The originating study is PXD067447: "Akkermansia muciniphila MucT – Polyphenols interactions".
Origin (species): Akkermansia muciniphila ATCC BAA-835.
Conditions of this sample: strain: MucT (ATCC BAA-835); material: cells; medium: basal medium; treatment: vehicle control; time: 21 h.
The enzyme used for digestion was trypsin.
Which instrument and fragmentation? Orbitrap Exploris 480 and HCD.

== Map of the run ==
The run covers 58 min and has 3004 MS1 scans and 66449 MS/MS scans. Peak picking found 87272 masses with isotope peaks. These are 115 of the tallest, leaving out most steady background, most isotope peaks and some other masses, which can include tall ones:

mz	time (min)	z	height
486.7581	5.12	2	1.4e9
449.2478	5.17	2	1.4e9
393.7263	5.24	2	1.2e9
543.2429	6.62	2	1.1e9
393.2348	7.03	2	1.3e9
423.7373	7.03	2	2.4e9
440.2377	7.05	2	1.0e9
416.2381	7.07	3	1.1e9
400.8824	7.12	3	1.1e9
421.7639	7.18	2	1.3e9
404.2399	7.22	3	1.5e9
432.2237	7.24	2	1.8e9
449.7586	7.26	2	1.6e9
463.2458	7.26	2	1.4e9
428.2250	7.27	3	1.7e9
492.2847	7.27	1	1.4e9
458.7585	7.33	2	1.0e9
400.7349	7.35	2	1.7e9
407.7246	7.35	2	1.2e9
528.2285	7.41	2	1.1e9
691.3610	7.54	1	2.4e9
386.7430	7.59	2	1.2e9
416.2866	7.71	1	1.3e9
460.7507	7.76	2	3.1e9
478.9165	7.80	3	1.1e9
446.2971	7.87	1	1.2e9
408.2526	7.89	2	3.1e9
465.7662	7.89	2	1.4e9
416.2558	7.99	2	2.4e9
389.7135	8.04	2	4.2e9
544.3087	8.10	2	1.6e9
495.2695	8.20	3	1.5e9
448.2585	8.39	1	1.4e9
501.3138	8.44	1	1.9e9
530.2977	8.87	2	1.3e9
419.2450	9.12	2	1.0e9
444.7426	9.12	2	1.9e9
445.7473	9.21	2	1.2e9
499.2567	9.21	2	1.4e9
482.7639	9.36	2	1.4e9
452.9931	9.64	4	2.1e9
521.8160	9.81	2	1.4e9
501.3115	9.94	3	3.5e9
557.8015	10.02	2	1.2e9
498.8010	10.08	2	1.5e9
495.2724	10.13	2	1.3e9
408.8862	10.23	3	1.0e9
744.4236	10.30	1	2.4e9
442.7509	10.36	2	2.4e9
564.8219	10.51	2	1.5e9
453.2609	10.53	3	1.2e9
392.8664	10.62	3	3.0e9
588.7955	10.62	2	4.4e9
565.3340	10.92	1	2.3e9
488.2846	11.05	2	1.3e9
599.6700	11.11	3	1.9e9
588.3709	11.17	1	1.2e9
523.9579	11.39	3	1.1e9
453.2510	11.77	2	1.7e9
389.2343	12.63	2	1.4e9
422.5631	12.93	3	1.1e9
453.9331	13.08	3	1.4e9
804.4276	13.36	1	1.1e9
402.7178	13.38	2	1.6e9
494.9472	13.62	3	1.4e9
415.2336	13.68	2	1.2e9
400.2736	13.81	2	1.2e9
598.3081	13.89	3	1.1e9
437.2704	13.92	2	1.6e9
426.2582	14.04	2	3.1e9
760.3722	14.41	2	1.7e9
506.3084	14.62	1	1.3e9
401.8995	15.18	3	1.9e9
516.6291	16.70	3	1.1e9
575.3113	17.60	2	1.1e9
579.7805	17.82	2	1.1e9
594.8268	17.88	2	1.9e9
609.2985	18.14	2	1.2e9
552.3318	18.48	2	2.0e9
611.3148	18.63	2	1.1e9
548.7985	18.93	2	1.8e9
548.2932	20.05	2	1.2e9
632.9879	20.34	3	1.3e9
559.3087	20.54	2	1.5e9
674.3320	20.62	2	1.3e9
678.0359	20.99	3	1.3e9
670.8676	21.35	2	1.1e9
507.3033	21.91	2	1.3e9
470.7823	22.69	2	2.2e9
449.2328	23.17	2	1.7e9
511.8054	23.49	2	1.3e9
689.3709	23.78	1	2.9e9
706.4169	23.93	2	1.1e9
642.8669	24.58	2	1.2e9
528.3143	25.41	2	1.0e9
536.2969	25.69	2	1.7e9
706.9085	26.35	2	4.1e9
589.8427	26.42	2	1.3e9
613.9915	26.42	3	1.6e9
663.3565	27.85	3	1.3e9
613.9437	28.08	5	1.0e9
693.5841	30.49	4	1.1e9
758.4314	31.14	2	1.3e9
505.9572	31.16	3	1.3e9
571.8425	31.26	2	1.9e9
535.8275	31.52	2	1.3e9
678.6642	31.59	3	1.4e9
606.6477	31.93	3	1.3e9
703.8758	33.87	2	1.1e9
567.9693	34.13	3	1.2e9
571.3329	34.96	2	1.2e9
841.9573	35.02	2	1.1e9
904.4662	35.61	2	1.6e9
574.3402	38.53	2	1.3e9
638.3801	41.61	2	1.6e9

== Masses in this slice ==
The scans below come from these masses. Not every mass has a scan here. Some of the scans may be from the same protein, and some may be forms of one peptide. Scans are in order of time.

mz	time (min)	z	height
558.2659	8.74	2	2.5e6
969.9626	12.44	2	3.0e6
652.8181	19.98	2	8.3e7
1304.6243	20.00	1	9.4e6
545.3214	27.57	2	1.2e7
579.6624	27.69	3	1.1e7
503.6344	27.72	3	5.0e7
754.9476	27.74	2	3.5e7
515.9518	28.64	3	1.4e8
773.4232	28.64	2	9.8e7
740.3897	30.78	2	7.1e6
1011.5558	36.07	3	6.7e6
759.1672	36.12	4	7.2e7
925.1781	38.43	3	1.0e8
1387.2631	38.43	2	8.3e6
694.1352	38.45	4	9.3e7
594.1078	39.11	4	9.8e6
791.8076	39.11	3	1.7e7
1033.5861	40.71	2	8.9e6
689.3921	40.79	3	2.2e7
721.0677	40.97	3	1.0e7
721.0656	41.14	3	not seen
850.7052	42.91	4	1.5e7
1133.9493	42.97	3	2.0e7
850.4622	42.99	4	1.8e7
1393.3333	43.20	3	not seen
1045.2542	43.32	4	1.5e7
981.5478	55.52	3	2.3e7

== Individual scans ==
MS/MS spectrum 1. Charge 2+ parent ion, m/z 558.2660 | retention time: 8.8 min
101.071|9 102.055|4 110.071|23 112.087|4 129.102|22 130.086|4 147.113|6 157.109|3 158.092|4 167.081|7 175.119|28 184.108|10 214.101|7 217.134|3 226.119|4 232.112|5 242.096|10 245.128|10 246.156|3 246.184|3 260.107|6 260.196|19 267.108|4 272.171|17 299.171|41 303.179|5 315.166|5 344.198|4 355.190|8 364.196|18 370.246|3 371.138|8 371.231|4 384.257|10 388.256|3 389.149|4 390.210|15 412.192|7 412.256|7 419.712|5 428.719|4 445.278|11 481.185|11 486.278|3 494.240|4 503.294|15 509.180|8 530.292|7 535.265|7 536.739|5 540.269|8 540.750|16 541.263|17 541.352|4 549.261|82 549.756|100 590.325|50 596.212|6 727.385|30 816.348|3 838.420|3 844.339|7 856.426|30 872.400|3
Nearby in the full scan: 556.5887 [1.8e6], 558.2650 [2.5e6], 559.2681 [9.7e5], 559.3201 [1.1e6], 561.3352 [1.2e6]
Peak identities:
- 101.071: a1
- 102.055: imm(E)
- 110.071: imm(H)
- 112.087: imm(R-NH3)
- 157.109: y1-H2O
- 158.092: y1-NH3
- 175.119: y1
- 232.112: a2
- 242.096: b2-H2O
- 246.156: y2
- 260.107: b2
- 267.108: EH internal
- 303.179: y3
- 355.190: y7-H2O^2
- 364.196: y7^2
- 371.138: b3-H2O
- 389.149: b3
- 390.210: y4
- 419.712: y8-H2O^2
- 428.719: y8^2
- 494.240: y9^2
- 503.294: y5
- 509.180: b4-NH3
- 549.261: parent-H2O^2
- 549.756: parent-NH3^2
- 590.325: y6
- 596.212: b5-NH3
- 727.385: y7
- 838.420: y8-H2O
- 856.426: y8
Candidate sequences:
- QMEHSLSGAR | confident, 99%

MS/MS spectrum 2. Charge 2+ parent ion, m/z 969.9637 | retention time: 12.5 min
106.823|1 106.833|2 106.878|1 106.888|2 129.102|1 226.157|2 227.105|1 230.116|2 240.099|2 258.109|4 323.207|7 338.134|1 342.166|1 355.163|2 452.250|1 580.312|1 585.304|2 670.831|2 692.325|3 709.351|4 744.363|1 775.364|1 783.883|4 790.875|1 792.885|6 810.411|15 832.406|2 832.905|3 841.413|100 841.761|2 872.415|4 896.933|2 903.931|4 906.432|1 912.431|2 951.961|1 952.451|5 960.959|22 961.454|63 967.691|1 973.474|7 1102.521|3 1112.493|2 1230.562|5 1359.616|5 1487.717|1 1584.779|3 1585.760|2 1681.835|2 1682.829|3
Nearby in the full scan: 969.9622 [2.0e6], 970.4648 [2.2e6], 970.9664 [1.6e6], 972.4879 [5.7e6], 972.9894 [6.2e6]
Peak identities:
- 226.157: PK internal
- 227.105: y2-H2O
- 230.116: a2
- 240.099: b2-H2O
- 258.109: b2
- 323.207: PPK internal
- 338.134: b3-NH3
- 342.166: y3
- 355.163: b3
- 452.250: EPPK internal
- 580.312: b5
- 585.304: y5
- 692.325: b6-NH3
- 709.351: b6
- 744.363: y12^2
- 775.364: PKEQEY internal
- 783.883: y13-H2O^2
- 790.875: b13-NH3^2
- 792.885: y13^2
- 810.411: y7
- 832.406: y14-H2O^2
- 832.905: y14-NH3^2
- 841.413: y14^2
- 896.933: y15-H2O^2
- 903.931: b15-NH3^2
- 912.431: b15^2
- 960.959: parent-H2O^2
- 961.454: parent-NH3^2
- 973.474: y8
- 1102.521: y9
- 1112.493: b9-NH3
- 1230.562: y10
- 1359.616: y11
- 1487.717: y12
- 1584.779: y13
- 1681.835: y14
- 1682.829: y14+i
Candidate sequences:
- QEPPKEQEYPQSRPEP | confident, 99%

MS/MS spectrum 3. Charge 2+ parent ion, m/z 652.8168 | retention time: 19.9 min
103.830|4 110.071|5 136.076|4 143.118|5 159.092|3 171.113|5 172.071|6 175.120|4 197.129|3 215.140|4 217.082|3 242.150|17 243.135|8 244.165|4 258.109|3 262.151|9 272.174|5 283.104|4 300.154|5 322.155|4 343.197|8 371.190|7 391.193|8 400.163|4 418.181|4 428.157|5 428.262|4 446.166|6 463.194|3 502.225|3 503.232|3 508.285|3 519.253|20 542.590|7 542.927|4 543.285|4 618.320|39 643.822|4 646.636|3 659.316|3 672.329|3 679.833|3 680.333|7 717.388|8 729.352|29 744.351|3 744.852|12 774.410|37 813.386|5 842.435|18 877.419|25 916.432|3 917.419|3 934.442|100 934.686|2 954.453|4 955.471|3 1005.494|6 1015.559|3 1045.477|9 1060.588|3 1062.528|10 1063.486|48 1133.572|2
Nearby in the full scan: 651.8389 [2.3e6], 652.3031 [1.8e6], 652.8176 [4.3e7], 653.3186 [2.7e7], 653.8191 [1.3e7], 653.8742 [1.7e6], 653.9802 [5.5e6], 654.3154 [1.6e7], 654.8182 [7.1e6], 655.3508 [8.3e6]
Peak identities:
- 143.118: GL-CO internal
- 171.113: GL internal
- 175.120: y1
- 215.140: LE-CO internal
- 217.082: ES internal
- 242.150: b3
- 243.135: LE internal
- 258.109: QE internal
- 262.151: y2
- 300.154: GLE internal
- 343.197: a4
- 371.190: b4
- 391.193: y3
- 502.225: y4-NH3
- 519.253: y4
- 618.320: y5
- 717.388: y6
- 774.410: y7
- 877.419: y8
- 916.432: y9-H2O
- 917.419: y9-NH3
- 934.442: y9
- 1045.477: y10-H2O
- 1063.486: y10
Candidate sequences:
- AGLEGCGVVQESR | confident, 99%
Probable co-eluting peptide: GNAGYIGEDGVPR, 2+, precursor 652.82. Ions: b2 172.071, y2 272.174, y4 428.262, b5 463.194, y5 543.285, y6 672.329, y7 729.352, y8 842.435, y9 1005.494, y10 1062.528

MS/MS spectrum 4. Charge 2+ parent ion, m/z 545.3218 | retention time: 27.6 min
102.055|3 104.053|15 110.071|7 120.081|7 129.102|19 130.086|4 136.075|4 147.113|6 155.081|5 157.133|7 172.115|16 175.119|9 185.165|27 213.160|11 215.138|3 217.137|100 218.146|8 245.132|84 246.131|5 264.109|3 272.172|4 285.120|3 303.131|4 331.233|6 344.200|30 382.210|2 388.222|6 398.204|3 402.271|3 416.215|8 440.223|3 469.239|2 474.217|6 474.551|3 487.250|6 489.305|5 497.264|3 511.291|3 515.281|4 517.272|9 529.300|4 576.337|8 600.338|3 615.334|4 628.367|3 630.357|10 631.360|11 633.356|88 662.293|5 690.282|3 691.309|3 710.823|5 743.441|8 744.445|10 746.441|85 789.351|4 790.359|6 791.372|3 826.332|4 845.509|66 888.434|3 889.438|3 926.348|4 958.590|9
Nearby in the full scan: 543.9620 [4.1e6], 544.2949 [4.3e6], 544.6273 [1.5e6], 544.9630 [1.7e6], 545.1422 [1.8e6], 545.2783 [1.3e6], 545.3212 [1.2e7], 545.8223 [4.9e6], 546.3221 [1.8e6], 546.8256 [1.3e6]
Peak identities:
- 104.053: imm(M)
- 129.102: y1-H2O
- 130.086: y1-NH3
- 147.113: y1
- 185.165: LV-CO internal
- 213.160: LV internal
- 217.137: a2
- 245.132: b2
- 303.131: GSSA internal
- 331.233: y3
- 344.200: b3
- 402.271: y4
- 489.305: y5
- 576.337: y6
- 633.356: y7
- 746.441: y8
- 845.509: y9
- 958.590: y10
Candidate sequences:
- MLVIGSSALAK | confident, 99%

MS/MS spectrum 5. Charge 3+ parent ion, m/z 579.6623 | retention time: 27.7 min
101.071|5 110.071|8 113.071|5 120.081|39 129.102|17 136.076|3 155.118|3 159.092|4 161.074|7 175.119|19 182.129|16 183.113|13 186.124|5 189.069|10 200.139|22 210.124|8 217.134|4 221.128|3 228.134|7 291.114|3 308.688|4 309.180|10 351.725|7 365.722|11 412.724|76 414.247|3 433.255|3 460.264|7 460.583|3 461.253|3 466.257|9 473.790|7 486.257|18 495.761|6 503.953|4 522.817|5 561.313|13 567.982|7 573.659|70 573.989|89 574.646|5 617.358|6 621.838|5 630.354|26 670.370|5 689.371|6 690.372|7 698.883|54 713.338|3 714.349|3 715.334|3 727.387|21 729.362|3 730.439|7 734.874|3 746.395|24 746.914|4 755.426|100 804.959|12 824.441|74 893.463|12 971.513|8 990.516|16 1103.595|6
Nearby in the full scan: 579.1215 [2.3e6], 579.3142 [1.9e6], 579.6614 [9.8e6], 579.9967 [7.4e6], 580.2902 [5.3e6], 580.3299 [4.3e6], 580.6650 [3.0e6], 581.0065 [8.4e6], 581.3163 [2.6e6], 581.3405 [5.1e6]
Peak identities:
- 101.071: a1
- 110.071: imm(H)
- 120.081: imm(F)
- 159.092: imm(W)
- 175.119: y1
- 200.139: a2
- 210.124: b2-H2O
- 228.134: b2
- 308.688: b5-H2O^2
- 309.180: b5-NH3^2
- 365.722: b6-NH3^2
- 414.247: b7-NH3^2
- 460.264: y3
- 461.253: b4-NH3
- 466.257: y11^3
- 495.761: y8^2
- 503.953: y12^3
- 561.313: y4
- 573.659: parent-H2O^3
- 573.989: parent-NH3^3
- 617.358: b5-NH3
- 621.838: y10-NH3^2
- 630.354: y10^2
- 689.371: y5
- 690.372: y11-NH3^2
- 698.883: y11^2
- 729.362: y6-NH3
- 730.439: b6-NH3
- 746.395: y6
- 746.914: y12-NH3^2
- 755.426: y12^2
- 804.959: y13^2
- 893.463: y7
- 990.516: y8
- 1103.595: y9
Candidate sequences:
- QVLHRLPFGQTWVR | confident, 99%

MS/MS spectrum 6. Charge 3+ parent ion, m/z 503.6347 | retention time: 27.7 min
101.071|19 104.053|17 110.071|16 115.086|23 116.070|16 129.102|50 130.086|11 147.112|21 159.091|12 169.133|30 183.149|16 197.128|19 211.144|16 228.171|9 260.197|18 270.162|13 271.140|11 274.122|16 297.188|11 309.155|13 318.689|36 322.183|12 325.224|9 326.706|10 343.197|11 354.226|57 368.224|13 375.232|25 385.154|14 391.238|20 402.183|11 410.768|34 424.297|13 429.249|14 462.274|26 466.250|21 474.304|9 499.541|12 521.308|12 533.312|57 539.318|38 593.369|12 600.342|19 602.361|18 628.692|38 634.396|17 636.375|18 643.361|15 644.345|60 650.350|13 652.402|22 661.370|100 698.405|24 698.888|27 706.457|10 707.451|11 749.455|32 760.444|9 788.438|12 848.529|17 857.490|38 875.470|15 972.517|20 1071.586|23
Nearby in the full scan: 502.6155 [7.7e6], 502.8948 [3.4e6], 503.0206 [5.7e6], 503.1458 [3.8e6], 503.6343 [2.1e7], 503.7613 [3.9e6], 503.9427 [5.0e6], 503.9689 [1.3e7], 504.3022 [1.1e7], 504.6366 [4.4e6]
Peak identities:
- 101.071: imm(Q)
- 104.053: imm(M)
- 129.102: y1-H2O
- 130.086: y1-NH3
- 147.112: y1
- 169.133: PV-CO internal
- 183.149: a2
- 197.128: PV internal
- 211.144: b2
- 228.171: VK internal
- 260.197: y2
- 271.140: QAA internal
- 274.122: AAM internal
- 325.224: PVK internal
- 326.706: b6^2
- 343.197: KVD internal
- 375.232: b7^2
- 391.238: y3
- 402.183: QAAM internal
- 429.249: y8^2
- 462.274: y4
- 533.312: y5
- 539.318: PVKVD internal
- 600.342: y11^2
- 634.396: b6-H2O
- 636.375: PVKVDP internal
- 644.345: y6-NH3
- 652.402: b6
- 661.370: y6
- 698.405: y13^2
- 749.455: b7
- 760.444: y7
- 848.529: b8
- 857.490: y8
- 972.517: y9
- 1071.586: y10
Candidate sequences:
- LPVKVDPVQAAMLK | confident, 99%

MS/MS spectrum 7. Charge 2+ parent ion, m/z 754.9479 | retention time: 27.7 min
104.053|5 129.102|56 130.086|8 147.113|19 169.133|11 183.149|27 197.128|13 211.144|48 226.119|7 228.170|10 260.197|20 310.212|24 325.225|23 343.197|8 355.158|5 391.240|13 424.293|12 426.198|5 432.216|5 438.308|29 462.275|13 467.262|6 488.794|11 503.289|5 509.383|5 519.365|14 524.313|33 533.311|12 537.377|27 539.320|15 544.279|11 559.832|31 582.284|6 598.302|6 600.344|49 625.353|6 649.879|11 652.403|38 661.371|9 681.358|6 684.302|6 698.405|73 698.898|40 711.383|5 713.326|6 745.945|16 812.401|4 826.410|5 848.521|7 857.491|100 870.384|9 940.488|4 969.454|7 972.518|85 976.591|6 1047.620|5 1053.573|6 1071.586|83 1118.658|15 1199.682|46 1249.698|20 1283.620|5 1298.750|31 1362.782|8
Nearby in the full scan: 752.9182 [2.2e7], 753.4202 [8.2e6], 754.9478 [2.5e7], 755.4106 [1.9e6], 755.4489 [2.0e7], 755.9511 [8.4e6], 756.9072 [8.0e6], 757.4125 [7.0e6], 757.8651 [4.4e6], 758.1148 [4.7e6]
The same neutral mass as scan 6, in a different charge state and at about the same time. Shared peaks include scan 6's y4, y5, y6, y8, y9, y10, y11^2 and y13^2.
Peak identities:
- 104.053: imm(M)
- 129.102: y1-H2O
- 130.086: y1-NH3
- 147.113: y1
- 169.133: PV-CO internal
- 183.149: a2
- 197.128: PV internal
- 211.144: b2
- 228.170: VK internal
- 260.197: y2
- 310.212: b3
- 325.225: PVK internal
- 343.197: KVD internal
- 391.240: y3
- 424.293: PVKV internal
- 438.308: b4
- 462.275: y4
- 467.262: PVQAA internal
- 488.794: b9^2
- 509.383: a5
- 519.365: b5-H2O
- 524.313: b10^2
- 533.311: y5
- 537.377: b5
- 539.320: PVKVD internal
- 559.832: b11^2
- 598.302: PVQAAM internal
- 600.344: y11^2
- 625.353: b12^2
- 649.879: y12^2
- 652.403: b6
- 661.371: y6
- 698.405: y13^2
- 745.945: parent-H2O^2
- 848.521: b8
- 857.491: y8
- 972.518: y9
- 976.591: b9
- 1047.620: b10
- 1053.573: y10-H2O
- 1071.586: y10
- 1118.658: b11
- 1199.682: y11
- 1249.698: b12
- 1298.750: y12
- 1362.782: b13
Candidate sequences:
- LPVKVDPVQAAMLK | confident, 99%

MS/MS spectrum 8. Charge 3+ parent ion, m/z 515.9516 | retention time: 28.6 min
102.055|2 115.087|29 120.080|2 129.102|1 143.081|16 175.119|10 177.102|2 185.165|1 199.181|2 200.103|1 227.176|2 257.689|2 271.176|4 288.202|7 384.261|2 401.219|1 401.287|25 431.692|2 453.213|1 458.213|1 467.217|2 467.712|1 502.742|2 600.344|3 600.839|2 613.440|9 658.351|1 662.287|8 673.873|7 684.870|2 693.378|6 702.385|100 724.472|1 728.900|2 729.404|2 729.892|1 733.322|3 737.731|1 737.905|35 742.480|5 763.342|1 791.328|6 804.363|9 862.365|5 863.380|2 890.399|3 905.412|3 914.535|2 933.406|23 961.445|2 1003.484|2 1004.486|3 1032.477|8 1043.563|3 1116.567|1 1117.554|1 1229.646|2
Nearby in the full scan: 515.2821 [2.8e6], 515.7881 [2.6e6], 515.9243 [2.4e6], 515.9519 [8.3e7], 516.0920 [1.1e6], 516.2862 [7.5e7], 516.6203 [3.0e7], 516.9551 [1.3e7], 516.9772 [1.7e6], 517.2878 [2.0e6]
Peak identities:
- 102.055: imm(E)
- 115.087: a2
- 120.080: imm(F)
- 143.081: b2
- 175.119: y1
- 199.181: IL-CO internal
- 200.103: b3
- 227.176: IL internal
- 257.689: y4^2
- 271.176: y2-NH3
- 288.202: y2
- 384.261: y3-NH3
- 401.287: y3
- 600.344: y10^2
- 613.440: y5
- 673.873: y11^2
- 693.378: y12-H2O^2
- 702.385: y12^2
- 724.472: y6-H2O
- 728.900: y13-H2O^2
- 729.404: y13-H2O^2+i
- 737.905: y13^2
- 742.480: y6
- 804.363: b8
- 905.412: a9
- 914.535: y8
- 933.406: b9
- 1032.477: b10
- 1043.563: y9
Candidate sequences:
- AAGFREGDEVILLR | confident, 99%

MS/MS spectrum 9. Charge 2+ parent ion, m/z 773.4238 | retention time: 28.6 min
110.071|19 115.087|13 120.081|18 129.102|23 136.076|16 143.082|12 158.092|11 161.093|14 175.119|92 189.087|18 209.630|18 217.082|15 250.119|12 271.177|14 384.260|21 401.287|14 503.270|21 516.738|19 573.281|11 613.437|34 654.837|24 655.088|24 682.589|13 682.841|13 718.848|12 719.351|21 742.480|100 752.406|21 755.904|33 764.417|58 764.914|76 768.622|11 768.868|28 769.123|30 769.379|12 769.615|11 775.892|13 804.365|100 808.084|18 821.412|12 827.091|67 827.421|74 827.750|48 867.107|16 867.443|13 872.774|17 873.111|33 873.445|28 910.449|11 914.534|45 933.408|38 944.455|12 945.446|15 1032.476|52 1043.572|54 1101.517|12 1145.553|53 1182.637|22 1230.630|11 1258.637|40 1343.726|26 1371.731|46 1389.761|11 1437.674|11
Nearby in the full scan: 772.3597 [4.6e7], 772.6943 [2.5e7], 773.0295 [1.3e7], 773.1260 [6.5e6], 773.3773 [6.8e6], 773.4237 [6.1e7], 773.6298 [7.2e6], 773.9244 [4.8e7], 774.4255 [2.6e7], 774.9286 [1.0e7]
The same neutral mass as scan 8, in a different charge state and at about the same time. Recurring here: scan 8's b9, b10, y1, y3, y5, y6, y8 and y9.
Peak identities:
- 115.087: a2
- 120.081: imm(F)
- 143.082: b2
- 158.092: y1-NH3
- 175.119: y1
- 271.177: y2-NH3
- 384.260: y3-NH3
- 401.287: y3
- 503.270: b5
- 516.738: b10^2
- 573.281: b11^2
- 613.437: y5
- 742.480: y6
- 764.417: parent-H2O^2
- 764.914: parent-NH3^2
- 804.365: b8
- 914.534: y8
- 933.408: b9
- 1032.476: b10
- 1043.572: y9
- 1145.553: b11
- 1182.637: y10-NH3
- 1258.637: b12
- 1343.726: a13
- 1371.731: b13
Candidate sequences:
- AAGFREGDEVILLR | confident, 99%

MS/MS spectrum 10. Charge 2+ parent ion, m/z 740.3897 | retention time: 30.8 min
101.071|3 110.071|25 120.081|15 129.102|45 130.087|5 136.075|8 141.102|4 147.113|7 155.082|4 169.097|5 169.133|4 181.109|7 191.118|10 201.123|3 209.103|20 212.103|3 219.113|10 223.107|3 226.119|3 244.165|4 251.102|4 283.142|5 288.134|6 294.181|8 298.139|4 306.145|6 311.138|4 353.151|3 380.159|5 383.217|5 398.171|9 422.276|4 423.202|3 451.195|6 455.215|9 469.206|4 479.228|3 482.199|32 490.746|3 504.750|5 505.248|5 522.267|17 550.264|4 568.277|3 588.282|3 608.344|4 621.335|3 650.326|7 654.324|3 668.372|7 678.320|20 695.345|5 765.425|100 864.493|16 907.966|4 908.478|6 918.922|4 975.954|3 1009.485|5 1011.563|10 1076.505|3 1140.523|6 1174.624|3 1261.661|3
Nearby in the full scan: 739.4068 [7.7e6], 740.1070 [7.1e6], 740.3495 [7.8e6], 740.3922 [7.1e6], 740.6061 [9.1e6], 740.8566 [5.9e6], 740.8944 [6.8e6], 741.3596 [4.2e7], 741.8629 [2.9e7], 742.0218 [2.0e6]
Peak identities:
- 101.071: imm(Q)
- 120.081: imm(F)
- 129.102: y1-H2O
- 130.087: y1-NH3
- 136.075: imm(Y)
- 147.113: y1
- 191.118: a2
- 219.113: b2
- 223.107: SY-CO internal
- 226.119: PQ internal
- 244.165: y2
- 251.102: SY internal
- 283.142: YF-CO internal
- 288.134: b3-H2O
- 294.181: VPP internal
- 306.145: b3
- 311.138: YF internal
- 380.159: FSY-H2O internal
- 383.217: y7^2
- 398.171: FSY internal
- 451.195: b4-H2O
- 469.206: b4
- 522.267: PPQAQ internal
- 668.372: y6
- 765.425: y7
- 864.493: y8
- 1011.563: y9
- 1174.624: y10
- 1261.661: y11
Candidate sequences:
- AFSYFVPPQAQPK | confident, 99%

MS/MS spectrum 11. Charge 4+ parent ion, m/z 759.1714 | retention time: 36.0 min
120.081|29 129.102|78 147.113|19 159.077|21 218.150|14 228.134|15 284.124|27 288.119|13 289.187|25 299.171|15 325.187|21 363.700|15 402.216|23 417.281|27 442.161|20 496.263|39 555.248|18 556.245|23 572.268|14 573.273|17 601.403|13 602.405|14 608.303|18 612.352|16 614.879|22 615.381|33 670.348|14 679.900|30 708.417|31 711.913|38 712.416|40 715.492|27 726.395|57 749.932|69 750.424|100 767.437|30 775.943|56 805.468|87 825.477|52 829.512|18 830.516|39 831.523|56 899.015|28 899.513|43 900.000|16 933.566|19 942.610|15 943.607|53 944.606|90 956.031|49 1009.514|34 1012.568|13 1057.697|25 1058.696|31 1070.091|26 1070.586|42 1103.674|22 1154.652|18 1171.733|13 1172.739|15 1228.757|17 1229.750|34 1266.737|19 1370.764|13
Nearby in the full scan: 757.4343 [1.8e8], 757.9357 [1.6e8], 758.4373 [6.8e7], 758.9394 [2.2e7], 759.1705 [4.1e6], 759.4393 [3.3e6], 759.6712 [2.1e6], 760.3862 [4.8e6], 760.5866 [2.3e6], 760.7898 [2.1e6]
Peak identities:
- 120.081: imm(F)
- 284.124: PAD internal
- 325.187: PIN internal
- 363.700: b7^2
- 402.216: b4
- 496.263: y4
- 608.303: PINPAD internal
- 612.352: b6
- 708.417: y6
- 711.913: y13^2
- 712.416: y13^2+i
- 726.395: b7
- 767.437: y14-NH3^2
- 775.943: y14^2
- 805.468: y7
- 825.477: y15^2
- 899.015: y16^2
- 899.513: y16^2+i
- 933.566: y8
- 956.031: y17^2
- 1009.514: b10
- 1012.568: y18^2
- 1070.091: y19^2
- 1070.586: y19^2+i
- 1103.674: y10
- 1266.737: y11
Candidate sequences:
- MKAAPINPADINFVQGVYGLKPVLPHSR selected as M+1 | confident, 99%

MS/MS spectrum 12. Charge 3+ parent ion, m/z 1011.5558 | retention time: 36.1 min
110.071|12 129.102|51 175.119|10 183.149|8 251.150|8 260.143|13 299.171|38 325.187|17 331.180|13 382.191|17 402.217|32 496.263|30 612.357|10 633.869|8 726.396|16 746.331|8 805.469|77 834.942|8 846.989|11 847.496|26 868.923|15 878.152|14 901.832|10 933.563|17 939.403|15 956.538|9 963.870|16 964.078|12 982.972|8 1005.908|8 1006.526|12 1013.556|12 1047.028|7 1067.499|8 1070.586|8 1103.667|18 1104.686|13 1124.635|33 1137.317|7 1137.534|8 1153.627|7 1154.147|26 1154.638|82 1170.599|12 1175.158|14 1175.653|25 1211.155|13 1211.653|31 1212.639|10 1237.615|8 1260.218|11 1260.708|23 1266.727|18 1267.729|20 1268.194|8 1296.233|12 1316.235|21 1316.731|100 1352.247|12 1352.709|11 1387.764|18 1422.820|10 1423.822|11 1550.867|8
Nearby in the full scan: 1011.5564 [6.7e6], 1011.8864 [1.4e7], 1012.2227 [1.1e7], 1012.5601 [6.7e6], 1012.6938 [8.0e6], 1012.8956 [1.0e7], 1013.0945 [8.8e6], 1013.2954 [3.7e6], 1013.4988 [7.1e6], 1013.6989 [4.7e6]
Peak identities:
- 110.071: imm(H)
- 175.119: y1
- 260.143: b2
- 325.187: PIN internal
- 331.180: b3
- 402.217: b4
- 496.263: y4
- 612.357: b6
- 633.869: y11^2
- 726.396: b7
- 805.469: y7
- 933.563: y8
- 1103.667: y10
- 1211.155: y22^2
- 1211.653: y22^2+i
- 1266.727: y11
- 1267.729: y11+i
- 1316.235: y24^2
- 1422.820: y13
- 1423.822: y13+i
- 1550.867: y14
Candidate sequences:
- MKAAPINPADINFVQGVYGLKPVLPHSR | confident, 99%

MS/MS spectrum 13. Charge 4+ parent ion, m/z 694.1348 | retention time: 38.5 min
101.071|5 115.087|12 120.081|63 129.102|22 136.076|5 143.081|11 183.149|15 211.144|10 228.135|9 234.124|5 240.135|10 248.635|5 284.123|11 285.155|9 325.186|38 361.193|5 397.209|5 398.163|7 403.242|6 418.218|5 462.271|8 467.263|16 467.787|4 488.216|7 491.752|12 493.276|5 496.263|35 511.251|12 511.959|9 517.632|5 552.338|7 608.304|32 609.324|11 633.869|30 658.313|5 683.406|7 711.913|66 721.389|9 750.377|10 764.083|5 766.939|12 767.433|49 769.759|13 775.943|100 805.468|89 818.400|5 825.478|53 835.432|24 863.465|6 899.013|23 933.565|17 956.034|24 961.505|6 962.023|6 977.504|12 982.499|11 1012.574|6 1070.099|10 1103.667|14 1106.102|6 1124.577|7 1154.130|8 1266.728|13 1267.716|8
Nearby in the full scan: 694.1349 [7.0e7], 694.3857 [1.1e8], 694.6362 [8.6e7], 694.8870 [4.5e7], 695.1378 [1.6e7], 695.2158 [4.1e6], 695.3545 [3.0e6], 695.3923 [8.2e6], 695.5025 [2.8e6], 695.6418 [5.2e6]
Compared with scan 12, this peptide measures about 259.14 Da lighter. The peaks in common include scan 12's y4, y7, y8, y10, y11 and y11^2. Moved by the same mass: that scan's b4 to 143.081 (b2 here), b7 to 467.263 (b5 here).
Peak identities:
- 101.071: imm(Q)
- 115.087: a2
- 120.081: imm(F)
- 136.076: imm(Y)
- 143.081: b2
- 183.149: PI-CO internal
- 211.144: PI internal
- 228.135: IN internal
- 240.135: b3
- 248.635: y4^2
- 284.123: PAD internal
- 285.155: VQG internal
- 325.186: PIN internal
- 397.209: PADI internal
- 403.242: y7^2
- 462.271: YGLK internal
- 467.263: b5
- 493.276: PINPA internal
- 496.263: y4
- 511.251: PADIN internal
- 517.632: y14^3
- 552.338: y10^2
- 608.304: PINPAD internal
- 633.869: y11^2
- 683.406: y12^2
- 711.913: y13^2
- 750.377: b8
- 766.939: y14-H2O^2
- 767.433: y14-NH3^2
- 769.759: y21^3
- 775.943: y14^2
- 805.468: y7
- 825.478: y15^2
- 863.465: b9
- 899.013: y16^2
- 933.565: y8
- 956.034: y17^2
- 977.504: b10
- 1012.574: y18^2
- 1070.099: y19^2
- 1103.667: y10
- 1124.577: b11
- 1154.130: y21^2
- 1266.728: y11
Candidate sequences:
- AAPINPADINFVQGVYGLKPVLPHSR | confident, 99%

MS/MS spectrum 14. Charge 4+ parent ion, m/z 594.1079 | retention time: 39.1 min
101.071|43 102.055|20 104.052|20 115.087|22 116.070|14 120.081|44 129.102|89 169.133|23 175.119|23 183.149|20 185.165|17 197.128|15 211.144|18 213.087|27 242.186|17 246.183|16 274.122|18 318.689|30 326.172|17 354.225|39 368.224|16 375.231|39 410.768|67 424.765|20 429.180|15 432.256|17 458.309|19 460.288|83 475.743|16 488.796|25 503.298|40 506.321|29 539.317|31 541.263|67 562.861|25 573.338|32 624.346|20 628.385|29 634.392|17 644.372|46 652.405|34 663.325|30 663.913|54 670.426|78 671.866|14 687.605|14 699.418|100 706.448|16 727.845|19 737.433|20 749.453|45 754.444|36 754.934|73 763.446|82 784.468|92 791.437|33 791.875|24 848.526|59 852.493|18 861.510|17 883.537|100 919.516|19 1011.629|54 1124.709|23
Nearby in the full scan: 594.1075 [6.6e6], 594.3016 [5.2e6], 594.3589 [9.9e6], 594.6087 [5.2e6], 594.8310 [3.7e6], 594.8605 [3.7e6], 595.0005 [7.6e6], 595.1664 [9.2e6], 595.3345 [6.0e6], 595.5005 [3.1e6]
Compared with scan 6, the neutral mass is about 864.52 Da heavier. Shared peaks include that scan's b2, b6, b7, b7^2 and b8. Moved by the same mass, divided by the ion's charge: scan 6's y1 to 1011.629 (y9 here), y2 to 1124.709 (y10 here), y8^2 to 861.510 (y16^2 here).
Peak identities:
- 101.071: imm(Q)
- 104.052: imm(M)
- 169.133: PV-CO internal
- 175.119: y1
- 183.149: a2
- 197.128: PV internal
- 211.144: b2
- 213.087: DP internal
- 242.186: LK internal
- 274.122: AAM internal
- 375.231: b7^2
- 424.765: b8^2
- 460.288: y4
- 488.796: b9^2
- 506.321: y9^2
- 539.317: PVKVD internal
- 562.861: y10^2
- 628.385: y11^2
- 634.392: b6-H2O
- 652.405: b6
- 670.426: y6
- 699.418: y13^2
- 737.433: b14-NH3^2
- 749.453: b7
- 754.444: y14-H2O^2
- 754.934: y14-NH3^2
- 763.446: y14^2
- 784.468: y7
- 848.526: b8
- 852.493: b16^2
- 861.510: y16^2
- 883.537: y8
- 1011.629: y9
- 1124.709: y10
Candidate sequences:
- LPVKVDPVQAAMLKVNPLTALR | confident, 99%
Probable co-eluting peptide: HRDKGDLGAMPFEQFADLVAR, 4+, precursor 594.05. Ions: y4 458.309, y5 573.338, y6 644.372, y7 791.437

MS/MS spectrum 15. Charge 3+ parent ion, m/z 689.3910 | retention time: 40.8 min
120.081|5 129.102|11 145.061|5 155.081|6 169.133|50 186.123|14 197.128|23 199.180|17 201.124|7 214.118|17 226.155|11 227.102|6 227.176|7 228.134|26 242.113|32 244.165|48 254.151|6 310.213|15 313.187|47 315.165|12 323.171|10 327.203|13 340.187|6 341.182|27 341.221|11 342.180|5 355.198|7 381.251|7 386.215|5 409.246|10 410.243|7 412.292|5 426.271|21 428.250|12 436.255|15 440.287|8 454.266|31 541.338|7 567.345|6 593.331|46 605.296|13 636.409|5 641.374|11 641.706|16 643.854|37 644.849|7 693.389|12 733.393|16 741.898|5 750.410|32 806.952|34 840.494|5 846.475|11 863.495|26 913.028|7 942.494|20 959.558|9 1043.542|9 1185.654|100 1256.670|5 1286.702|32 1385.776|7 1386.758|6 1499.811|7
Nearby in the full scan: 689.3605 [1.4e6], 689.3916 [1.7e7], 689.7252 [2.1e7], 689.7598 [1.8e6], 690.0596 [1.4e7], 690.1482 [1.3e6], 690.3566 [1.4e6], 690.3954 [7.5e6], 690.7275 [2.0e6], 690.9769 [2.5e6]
Peak identities:
- 129.102: y1-H2O
- 145.061: b2
- 155.081: GP internal
- 169.133: PV-CO internal
- 197.128: PV internal
- 199.180: LI-CO internal
- 201.124: VT internal
- 214.118: a3
- 226.155: y2-H2O
- 227.102: PE internal
- 227.176: LI internal
- 228.134: IN internal
- 242.113: b3
- 244.165: y2
- 254.151: GPV internal
- 310.213: PVL internal
- 313.187: a4
- 315.165: NVT internal
- 323.171: b4-H2O
- 327.203: INV internal
- 340.187: PEL internal
- 341.182: b4
- 341.221: LIN internal
- 355.198: y3-H2O
- 426.271: a5
- 428.250: INVT internal
- 436.255: b5-H2O
- 440.287: VLIN internal
- 454.266: b5
- 567.345: b6
- 593.331: y10^2
- 605.296: y5
- 636.409: PVLINV internal
- 641.374: y17^3
- 641.706: y17^3+i
- 643.854: y11^2
- 693.389: y12^2
- 733.393: y6
- 741.898: y13-NH3^2
- 750.410: y13^2
- 806.952: y14^2
- 846.475: y7
- 863.495: y15^2
- 913.028: y16^2
- 959.558: y8
- 1185.654: y10
- 1286.702: y11
- 1385.776: y12
- 1499.811: y13
Candidate sequences:
- SGPVLINVTPELLKTMEPK | confident, 99%

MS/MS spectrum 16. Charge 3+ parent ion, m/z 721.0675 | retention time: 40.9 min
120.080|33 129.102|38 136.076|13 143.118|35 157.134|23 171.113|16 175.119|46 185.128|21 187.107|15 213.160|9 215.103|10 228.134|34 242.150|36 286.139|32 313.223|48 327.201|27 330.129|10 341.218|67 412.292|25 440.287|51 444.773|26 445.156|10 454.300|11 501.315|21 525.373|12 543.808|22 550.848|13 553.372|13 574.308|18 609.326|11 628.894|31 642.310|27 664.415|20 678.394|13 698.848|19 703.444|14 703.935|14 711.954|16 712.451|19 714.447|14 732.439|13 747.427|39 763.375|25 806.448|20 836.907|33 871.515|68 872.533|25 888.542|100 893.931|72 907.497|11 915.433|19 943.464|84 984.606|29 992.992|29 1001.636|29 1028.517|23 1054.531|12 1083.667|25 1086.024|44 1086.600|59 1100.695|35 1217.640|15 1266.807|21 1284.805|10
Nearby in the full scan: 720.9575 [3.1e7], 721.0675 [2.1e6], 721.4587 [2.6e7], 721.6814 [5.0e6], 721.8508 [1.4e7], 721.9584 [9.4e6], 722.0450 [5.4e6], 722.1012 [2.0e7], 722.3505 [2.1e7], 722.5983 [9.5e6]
Peak identities:
- 136.076: imm(Y)
- 175.119: y1
- 228.134: b3
- 313.223: a4
- 341.218: b4
- 412.292: a5
- 440.287: b5
- 543.808: y10^2
- 609.326: y11^2
- 747.427: y7
- 1086.600: y10
- 1217.640: y11
Candidate sequences:
- GAVLVEVYIMPEIPGHLPAR | probable, 90%
Probable co-eluting peptide: LAGVVLPLFSLRR, 2+, precursor 720.96. Ions: b2 185.128, b3 242.150, b6 553.372, y7 888.542, y9 1100.695

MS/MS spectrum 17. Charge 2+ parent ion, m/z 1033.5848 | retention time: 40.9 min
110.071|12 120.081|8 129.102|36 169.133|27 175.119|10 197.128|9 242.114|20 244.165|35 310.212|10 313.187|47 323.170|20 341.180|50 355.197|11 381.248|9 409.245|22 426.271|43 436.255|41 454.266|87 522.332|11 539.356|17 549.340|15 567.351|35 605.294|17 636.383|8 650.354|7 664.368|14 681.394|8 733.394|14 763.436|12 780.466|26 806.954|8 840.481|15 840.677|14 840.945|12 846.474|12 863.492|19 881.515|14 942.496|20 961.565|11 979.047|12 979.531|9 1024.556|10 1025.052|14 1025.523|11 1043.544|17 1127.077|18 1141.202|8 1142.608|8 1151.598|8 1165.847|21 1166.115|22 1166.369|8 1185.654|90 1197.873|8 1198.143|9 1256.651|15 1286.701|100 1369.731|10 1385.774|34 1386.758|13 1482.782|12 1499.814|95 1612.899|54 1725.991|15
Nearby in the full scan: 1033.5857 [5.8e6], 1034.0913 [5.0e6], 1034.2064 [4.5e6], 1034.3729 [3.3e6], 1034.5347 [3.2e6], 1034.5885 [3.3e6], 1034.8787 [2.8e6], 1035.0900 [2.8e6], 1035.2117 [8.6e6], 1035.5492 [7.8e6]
The same neutral mass as scan 15, in a different charge state and at about the same time. Shared peaks include that scan's y6, y7, y10, y11, y12, y13, y14^2 and y15^2.
Peak identities:
- 129.102: y1-H2O
- 169.133: PV-CO internal
- 197.128: PV internal
- 242.114: b3
- 244.165: y2
- 310.212: PVL internal
- 313.187: a4
- 323.170: b4-H2O
- 341.180: b4
- 355.197: y3-H2O
- 426.271: a5
- 436.255: b5-H2O
- 454.266: b5
- 539.356: a6
- 549.340: b6-H2O
- 567.351: b6
- 605.294: y5
- 664.368: b7-NH3
- 681.394: b7
- 733.394: y6
- 763.436: b8-NH3
- 780.466: b8
- 806.954: y14^2
- 846.474: y7
- 863.492: y15^2
- 881.515: b9
- 961.565: y17^2
- 1185.654: y10
- 1286.701: y11
- 1385.774: y12
- 1482.782: y13-NH3
- 1499.814: y13
- 1612.899: y14
- 1725.991: y15
Candidate sequences:
- SGPVLINVTPELLKTMEPK | confident, 99%

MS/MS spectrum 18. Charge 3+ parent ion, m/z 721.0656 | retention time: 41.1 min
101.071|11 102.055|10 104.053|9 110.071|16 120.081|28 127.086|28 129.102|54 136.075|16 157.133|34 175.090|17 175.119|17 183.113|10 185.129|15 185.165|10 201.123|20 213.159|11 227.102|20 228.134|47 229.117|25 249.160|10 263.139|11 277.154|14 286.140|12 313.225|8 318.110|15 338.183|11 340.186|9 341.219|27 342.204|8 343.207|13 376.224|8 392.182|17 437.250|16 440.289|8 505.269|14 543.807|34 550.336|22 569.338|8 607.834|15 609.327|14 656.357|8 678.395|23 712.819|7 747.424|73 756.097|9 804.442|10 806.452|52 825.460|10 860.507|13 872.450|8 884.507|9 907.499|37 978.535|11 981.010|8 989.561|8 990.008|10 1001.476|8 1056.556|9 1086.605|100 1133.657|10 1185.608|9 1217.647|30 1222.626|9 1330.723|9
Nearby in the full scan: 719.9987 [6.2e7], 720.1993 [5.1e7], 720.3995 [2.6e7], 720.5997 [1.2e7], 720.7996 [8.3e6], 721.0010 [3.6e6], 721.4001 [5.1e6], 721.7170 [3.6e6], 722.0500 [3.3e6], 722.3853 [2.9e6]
Same precursor as scan 16 and at about the same time. Recurring here: that scan's b4, b5, y1, y7, y10, y10^2, y11 and y11^2.
Peak identities:
- 101.071: a2
- 102.055: imm(E)
- 104.053: imm(M)
- 110.071: imm(H)
- 136.075: imm(Y)
- 175.119: y1
- 228.134: b3
- 313.225: a4
- 340.186: PEI internal
- 341.219: b4
- 342.204: LVE internal
- 343.207: y3
- 376.224: VYI internal
- 392.182: EVY internal
- 440.289: b5
- 505.269: EVYI internal
- 543.807: y10^2
- 569.338: b6
- 609.327: y11^2
- 747.424: y7
- 860.507: y8
- 989.561: y9
- 1086.605: y10
- 1217.647: y11
- 1330.723: y12
Candidate sequences:
- GAVLVEVYIMPEIPGHLPAR | confident, 99%
Probable co-eluting peptide: AIDTLKLEGDEATGAQIVYR, 3+, precursor 721.71. Ions: b2 185.129, y2 338.183, y3 437.250, y4 550.336, y5 678.395, y7 806.452, b8 884.507, y8 907.499, y9 978.535, b10 1056.556, b11 1185.608

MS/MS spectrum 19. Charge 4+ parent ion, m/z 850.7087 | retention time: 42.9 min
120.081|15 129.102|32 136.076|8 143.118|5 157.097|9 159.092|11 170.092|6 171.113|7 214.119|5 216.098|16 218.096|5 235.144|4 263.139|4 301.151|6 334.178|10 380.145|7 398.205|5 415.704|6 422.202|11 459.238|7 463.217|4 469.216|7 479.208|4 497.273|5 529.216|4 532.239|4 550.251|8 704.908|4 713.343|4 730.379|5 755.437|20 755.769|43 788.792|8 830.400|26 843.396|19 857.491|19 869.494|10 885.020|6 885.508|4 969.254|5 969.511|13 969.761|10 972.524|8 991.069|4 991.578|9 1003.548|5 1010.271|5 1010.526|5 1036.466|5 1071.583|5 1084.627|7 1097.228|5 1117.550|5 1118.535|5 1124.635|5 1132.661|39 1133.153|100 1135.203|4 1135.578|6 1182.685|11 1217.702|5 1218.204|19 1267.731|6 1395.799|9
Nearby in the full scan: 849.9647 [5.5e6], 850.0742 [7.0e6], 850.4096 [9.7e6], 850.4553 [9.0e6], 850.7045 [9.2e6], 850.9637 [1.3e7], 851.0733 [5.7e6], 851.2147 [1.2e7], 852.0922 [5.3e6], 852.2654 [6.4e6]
Peak identities:
- 129.102: a2
- 136.076: imm(Y)
- 143.118: VA-CO internal
- 157.097: b2
- 159.092: imm(W)
- 171.113: VA internal
- 214.119: b3
- 235.144: YV-CO internal
- 263.139: YV internal
- 301.151: b4
- 334.178: YVA internal
- 380.145: SEY internal
- 469.216: b5-H2O
- 755.769: y21^3
- 788.792: y22^3
- 857.491: y8
- 972.524: y9
- 991.578: y18^2
- 1036.466: b10
- 1071.583: y10
- 1084.627: y20^2
- 1117.550: b11-H2O
- 1124.635: y21-NH3^2
- 1133.153: y21^2
- 1182.685: y22^2
- 1218.204: y23^2
- 1267.731: y24^2
- 1395.799: y13
Candidate sequences:
- GVGSWSEYVAVPSVN[+0.9840]VMKLPVKVDPVQAAMLK | possible, 45%

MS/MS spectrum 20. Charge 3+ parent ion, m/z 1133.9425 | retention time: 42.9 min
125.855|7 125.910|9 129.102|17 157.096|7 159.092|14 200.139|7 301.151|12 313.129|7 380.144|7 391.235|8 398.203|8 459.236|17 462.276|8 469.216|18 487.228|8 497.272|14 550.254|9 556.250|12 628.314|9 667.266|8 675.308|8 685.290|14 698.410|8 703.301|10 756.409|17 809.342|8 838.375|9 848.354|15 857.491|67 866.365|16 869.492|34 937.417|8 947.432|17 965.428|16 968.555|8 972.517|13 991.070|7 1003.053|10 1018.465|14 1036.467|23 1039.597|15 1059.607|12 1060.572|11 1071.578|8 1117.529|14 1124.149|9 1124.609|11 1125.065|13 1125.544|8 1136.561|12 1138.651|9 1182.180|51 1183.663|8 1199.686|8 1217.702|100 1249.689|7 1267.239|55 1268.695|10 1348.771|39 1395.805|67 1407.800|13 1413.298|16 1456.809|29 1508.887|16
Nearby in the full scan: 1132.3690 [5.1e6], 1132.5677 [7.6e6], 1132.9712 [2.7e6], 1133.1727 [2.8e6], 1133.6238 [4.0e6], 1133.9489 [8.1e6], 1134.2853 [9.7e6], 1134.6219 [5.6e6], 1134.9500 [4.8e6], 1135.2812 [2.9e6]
Peak identities:
- 129.102: a2
- 157.096: b2
- 159.092: imm(W)
- 301.151: b4
- 380.144: SEY internal
- 391.235: y3
- 398.203: PSVN internal
- 459.236: a5
- 462.276: y4
- 469.216: b5-H2O
- 487.228: b5
- 497.272: PSVNV internal
- 556.250: b6-H2O
- 628.314: PSVNVM internal
- 675.308: a7
- 685.290: b7-H2O
- 698.410: y13^2
- 703.301: b7
- 838.375: a8
- 848.354: b8-H2O
- 857.491: y8
- 866.365: b8
- 947.432: b9-H2O
- 965.428: b9
- 972.517: y9
- 991.070: y18^2
- 1018.465: b10-H2O
- 1036.467: b10
- 1071.578: y10
- 1117.529: b11-H2O
- 1124.149: y21-NH3^2
- 1182.180: y22^2
- 1199.686: y11
- 1217.702: y23^2
- 1267.239: y24^2
- 1348.771: y25^2
- 1395.805: y13
- 1413.298: y26^2
- 1456.809: y27^2
- 1508.887: y14
Candidate sequences:
- GVGSWSEYVAVPSVNVMKLPVKVDPVQAAMLK selected as M+1 | confident, 98%

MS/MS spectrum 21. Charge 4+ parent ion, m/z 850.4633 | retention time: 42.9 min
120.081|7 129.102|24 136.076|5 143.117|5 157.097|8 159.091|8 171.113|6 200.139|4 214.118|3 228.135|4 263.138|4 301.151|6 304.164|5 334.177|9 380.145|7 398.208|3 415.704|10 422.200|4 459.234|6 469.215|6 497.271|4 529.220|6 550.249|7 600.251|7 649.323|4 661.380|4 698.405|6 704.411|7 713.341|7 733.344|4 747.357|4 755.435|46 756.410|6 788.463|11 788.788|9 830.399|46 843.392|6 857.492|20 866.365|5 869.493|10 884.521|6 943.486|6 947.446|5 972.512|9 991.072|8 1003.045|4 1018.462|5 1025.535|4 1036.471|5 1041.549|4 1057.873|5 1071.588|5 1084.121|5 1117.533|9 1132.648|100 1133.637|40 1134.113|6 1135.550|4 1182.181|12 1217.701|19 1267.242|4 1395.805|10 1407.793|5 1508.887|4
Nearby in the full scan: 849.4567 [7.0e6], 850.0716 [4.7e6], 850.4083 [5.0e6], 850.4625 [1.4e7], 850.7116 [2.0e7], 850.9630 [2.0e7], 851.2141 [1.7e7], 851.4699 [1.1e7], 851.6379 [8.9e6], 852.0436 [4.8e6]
Relative to scan 6, this peptide measures about 1889.94 Da heavier. Recurring here: scan 6's y8, y9, y10 and y13^2.
Peak identities:
- 129.102: a2
- 136.076: imm(Y)
- 143.117: VA-CO internal
- 157.097: b2
- 159.091: imm(W)
- 171.113: VA internal
- 200.139: VQ-CO internal
- 214.118: b3
- 228.135: VQ internal
- 263.138: YV internal
- 301.151: b4
- 334.177: YVA internal
- 380.145: SEY internal
- 469.215: b5-H2O
- 497.271: PSVNV internal
- 698.405: y13^2
- 755.435: y21^3
- 788.463: y22^3
- 857.492: y8
- 866.365: b8
- 884.521: y16^2
- 972.512: y9
- 991.072: y18^2
- 1018.462: b10-H2O
- 1036.471: b10
- 1071.588: y10
- 1084.121: y20^2
- 1117.533: b11-H2O
- 1132.648: y21^2
- 1135.550: b11
- 1182.181: y22^2
- 1217.701: y23^2
- 1267.242: y24^2
- 1395.805: y13
- 1508.887: y14
Candidate sequences:
- GVGSWSEYVAVPSVNVMKLPVKVDPVQAAMLK | confident, 98%

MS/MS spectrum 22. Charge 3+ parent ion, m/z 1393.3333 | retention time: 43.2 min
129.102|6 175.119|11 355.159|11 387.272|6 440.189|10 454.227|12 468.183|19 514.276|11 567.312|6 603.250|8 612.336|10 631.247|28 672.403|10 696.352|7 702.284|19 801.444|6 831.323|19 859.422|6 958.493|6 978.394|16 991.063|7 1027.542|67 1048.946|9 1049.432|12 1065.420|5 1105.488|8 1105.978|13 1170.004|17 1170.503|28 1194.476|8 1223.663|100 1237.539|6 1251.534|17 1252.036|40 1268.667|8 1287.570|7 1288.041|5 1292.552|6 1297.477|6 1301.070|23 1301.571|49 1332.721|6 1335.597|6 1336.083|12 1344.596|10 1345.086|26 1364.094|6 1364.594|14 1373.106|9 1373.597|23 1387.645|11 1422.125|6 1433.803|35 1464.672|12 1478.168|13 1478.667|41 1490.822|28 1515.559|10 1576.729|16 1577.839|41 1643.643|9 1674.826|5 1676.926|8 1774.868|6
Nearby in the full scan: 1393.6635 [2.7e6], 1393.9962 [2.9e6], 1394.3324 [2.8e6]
Peak identities:
- 175.119: y1
- 355.159: PQE internal
- 387.272: y3
- 440.189: a4
- 454.227: PQEV internal
- 468.183: b4
- 514.276: y9^2
- 567.312: PQEVL internal
- 603.250: a5
- 612.336: y11^2
- 631.247: b5
- 672.403: y6
- 696.352: PQEVLE internal
- 702.284: b6
- 801.444: y7
- 831.323: b7
- 978.394: b8
- 1027.542: y9
- 1048.946: b18^2
- 1065.420: b9
- 1105.488: b19^2
- 1170.004: b20^2
- 1170.503: b20^2+i
- 1194.476: b10
- 1223.663: y11
- 1251.534: b21^2
- 1252.036: b21^2+i
- 1292.552: b22-NH3^2
- 1297.477: b11
- 1301.070: b22^2
- 1301.571: b22^2+i
- 1336.083: b23-NH3^2
- 1344.596: b23^2
- 1345.086: b23^2+i
- 1364.094: b24-H2O^2
- 1364.594: b24-NH3^2
- 1373.106: b24^2
- 1373.597: b24^2+i
- 1387.645: parent-NH3^3
- 1433.803: y13
- 1478.168: b26^2
- 1478.667: b26^2+i
- 1490.822: y14
- 1515.559: b13
- 1577.839: y15
- 1643.643: b14
- 1676.926: y16
Candidate sequences:
- SENHYAEFSECSMKPQEVLEYVSGPIPVPEEGEVLVR | confident, 99%

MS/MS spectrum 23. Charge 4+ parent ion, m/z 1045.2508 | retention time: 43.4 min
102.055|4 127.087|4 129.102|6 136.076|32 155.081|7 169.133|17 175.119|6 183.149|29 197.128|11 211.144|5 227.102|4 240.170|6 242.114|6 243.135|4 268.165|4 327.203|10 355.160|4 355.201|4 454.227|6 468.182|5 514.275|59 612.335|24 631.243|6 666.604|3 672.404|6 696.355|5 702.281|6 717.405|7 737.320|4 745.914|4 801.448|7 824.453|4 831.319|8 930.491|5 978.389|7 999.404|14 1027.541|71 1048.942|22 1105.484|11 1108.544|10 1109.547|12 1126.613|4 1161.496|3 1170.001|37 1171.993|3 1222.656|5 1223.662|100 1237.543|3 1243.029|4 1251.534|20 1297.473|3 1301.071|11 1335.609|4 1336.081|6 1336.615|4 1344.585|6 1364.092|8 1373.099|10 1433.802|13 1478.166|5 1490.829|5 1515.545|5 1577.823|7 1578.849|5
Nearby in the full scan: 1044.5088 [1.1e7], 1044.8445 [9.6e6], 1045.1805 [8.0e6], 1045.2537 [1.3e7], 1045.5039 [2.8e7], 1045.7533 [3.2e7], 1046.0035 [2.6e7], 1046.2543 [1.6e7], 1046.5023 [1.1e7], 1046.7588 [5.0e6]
The same neutral mass as scan 22, in a different charge state and at about the same time. Recurring here: scan 22's y6, y7, y9, y9^2, y11, y11^2, y13 and y14.
Peak identities:
- 102.055: imm(E)
- 127.087: GP-CO internal
- 136.076: imm(Y)
- 155.081: GP internal
- 169.133: PV-CO internal
- 175.119: y1
- 183.149: PI-CO internal
- 197.128: PV internal
- 211.144: PI internal
- 227.102: PE internal
- 242.114: SGP internal
- 243.135: LE internal
- 268.165: GPI internal
- 355.160: PQE internal
- 355.201: SGPI internal
- 454.227: PQEV internal
- 468.182: b4
- 514.275: y9^2
- 612.335: y11^2
- 631.243: b5
- 666.604: b17^3
- 672.404: y6
- 696.355: PQEVLE internal
- 702.281: b6
- 717.405: y13^2
- 737.320: b19^3
- 745.914: y14^2
- 801.448: y7
- 831.319: b7
- 930.491: y8
- 978.389: b8
- 999.404: b17^2
- 1027.541: y9
- 1048.942: b18^2
- 1105.484: b19^2
- 1126.613: y10
- 1161.496: b20-NH3^2
- 1170.001: b20^2
- 1223.662: y11
- 1243.029: b21-NH3^2
- 1251.534: b21^2
- 1297.473: b11
- 1301.071: b22^2
- 1336.081: b23-NH3^2
- 1344.585: b23^2
- 1364.092: b24-H2O^2
- 1373.099: b24^2
- 1433.802: y13
- 1478.166: b26^2
- 1490.829: y14
- 1515.545: b13
Candidate sequences:
- SENHYAEFSECSMKPQEVLEYVSGPIPVPEEGEVLVR | confident, 99%

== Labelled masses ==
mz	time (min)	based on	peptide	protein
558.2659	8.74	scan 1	QMEHSLSGAR	Uncharacterized protein (B2UQN7)
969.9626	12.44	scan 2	QEPPKEQEYPQSRPEP	Uncharacterized protein (B2UQN7)
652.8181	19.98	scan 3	AGLEGCGVVQESR	enoyl-[acyl-carrier-protein] reductase (B2URD0)
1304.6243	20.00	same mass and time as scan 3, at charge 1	AGLEGCGVVQESR	enoyl-[acyl-carrier-protein] reductase (B2URD0)
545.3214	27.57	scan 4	MLVIGSSALAK	Uncharacterized protein (B2UQN7)
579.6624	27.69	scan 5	QVLHRLPFGQTWVR	Uncharacterized protein (B2UQN7)
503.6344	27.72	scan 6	LPVKVDPVQAAMLK	enoyl-[acyl-carrier-protein] reductase (B2URD0)
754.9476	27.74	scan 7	LPVKVDPVQAAMLK	enoyl-[acyl-carrier-protein] reductase (B2URD0)
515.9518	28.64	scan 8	AAGFREGDEVILLR	enoyl-[acyl-carrier-protein] reductase (B2URD0)
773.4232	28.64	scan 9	AAGFREGDEVILLR	enoyl-[acyl-carrier-protein] reductase (B2URD0)
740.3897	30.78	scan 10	AFSYFVPPQAQPK	Uncharacterized protein (B2UNY8)
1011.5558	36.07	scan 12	MKAAPINPADINFVQGVYGLKPVLPHSR	enoyl-[acyl-carrier-protein] reductase (B2URD0)
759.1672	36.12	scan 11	MKAAPINPADINFVQGVYGLKPVLPHSR selected as M+1	enoyl-[acyl-carrier-protein] reductase (B2URD0)
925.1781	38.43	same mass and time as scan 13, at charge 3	AAPINPADINFVQGVYGLKPVLPHSR	enoyl-[acyl-carrier-protein] reductase (B2URD0)
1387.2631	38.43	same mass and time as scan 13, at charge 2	AAPINPADINFVQGVYGLKPVLPHSR	enoyl-[acyl-carrier-protein] reductase (B2URD0)
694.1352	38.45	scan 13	AAPINPADINFVQGVYGLKPVLPHSR	enoyl-[acyl-carrier-protein] reductase (B2URD0)
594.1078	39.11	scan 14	LPVKVDPVQAAMLKVNPLTALR	enoyl-[acyl-carrier-protein] reductase (B2URD0)
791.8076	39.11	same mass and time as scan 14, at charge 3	LPVKVDPVQAAMLKVNPLTALR	enoyl-[acyl-carrier-protein] reductase (B2URD0)
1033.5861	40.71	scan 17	SGPVLINVTPELLKTMEPK	Uncharacterized protein (B2UNY8)
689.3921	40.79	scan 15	SGPVLINVTPELLKTMEPK	Uncharacterized protein (B2UNY8)
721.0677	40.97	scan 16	GAVLVEVYIMPEIPGHLPAR	Uncharacterized protein (B2UNY8)
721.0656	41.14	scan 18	GAVLVEVYIMPEIPGHLPAR	Uncharacterized protein (B2UNY8)
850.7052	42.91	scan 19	GVGSWSEYVAVPSVN[+0.9840]VMKLPVKVDPVQAAMLK (only a guess)	enoyl-[acyl-carrier-protein] reductase (B2URD0), if the peptide is right
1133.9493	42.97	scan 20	GVGSWSEYVAVPSVNVMKLPVKVDPVQAAMLK selected as M+1	enoyl-[acyl-carrier-protein] reductase (B2URD0)
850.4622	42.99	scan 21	GVGSWSEYVAVPSVNVMKLPVKVDPVQAAMLK	enoyl-[acyl-carrier-protein] reductase (B2URD0)
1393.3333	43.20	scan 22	SENHYAEFSECSMKPQEVLEYVSGPIPVPEEGEVLVR	enoyl-[acyl-carrier-protein] reductase (B2URD0)
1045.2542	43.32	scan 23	SENHYAEFSECSMKPQEVLEYVSGPIPVPEEGEVLVR	enoyl-[acyl-carrier-protein] reductase (B2URD0)
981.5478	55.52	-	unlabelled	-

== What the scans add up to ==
- Scans 1, 2, 4 and 5: 4 peptides of Uncharacterized protein (Amuc_0940, B2UQN7). These scans cover residues 19-29, 58-67, 192-205 and 434-449 of its 449 residues.
- Scans 3, 6, 7, 8, 9, 11, 12, 13, 14, 20, 21, 22 and 23: 8 peptides of enoyl-[acyl-carrier-protein] reductase (Amuc_1190, B2URD0). These scans cover residues 2-133 of its 333 residues. Scan 19 may belong here too.
- Scans 10, 15, 16, 17 and 18: 3 peptides of Uncharacterized protein (Amuc_0520, B2UNY8). These scans cover residues 249-300 of its 310 residues.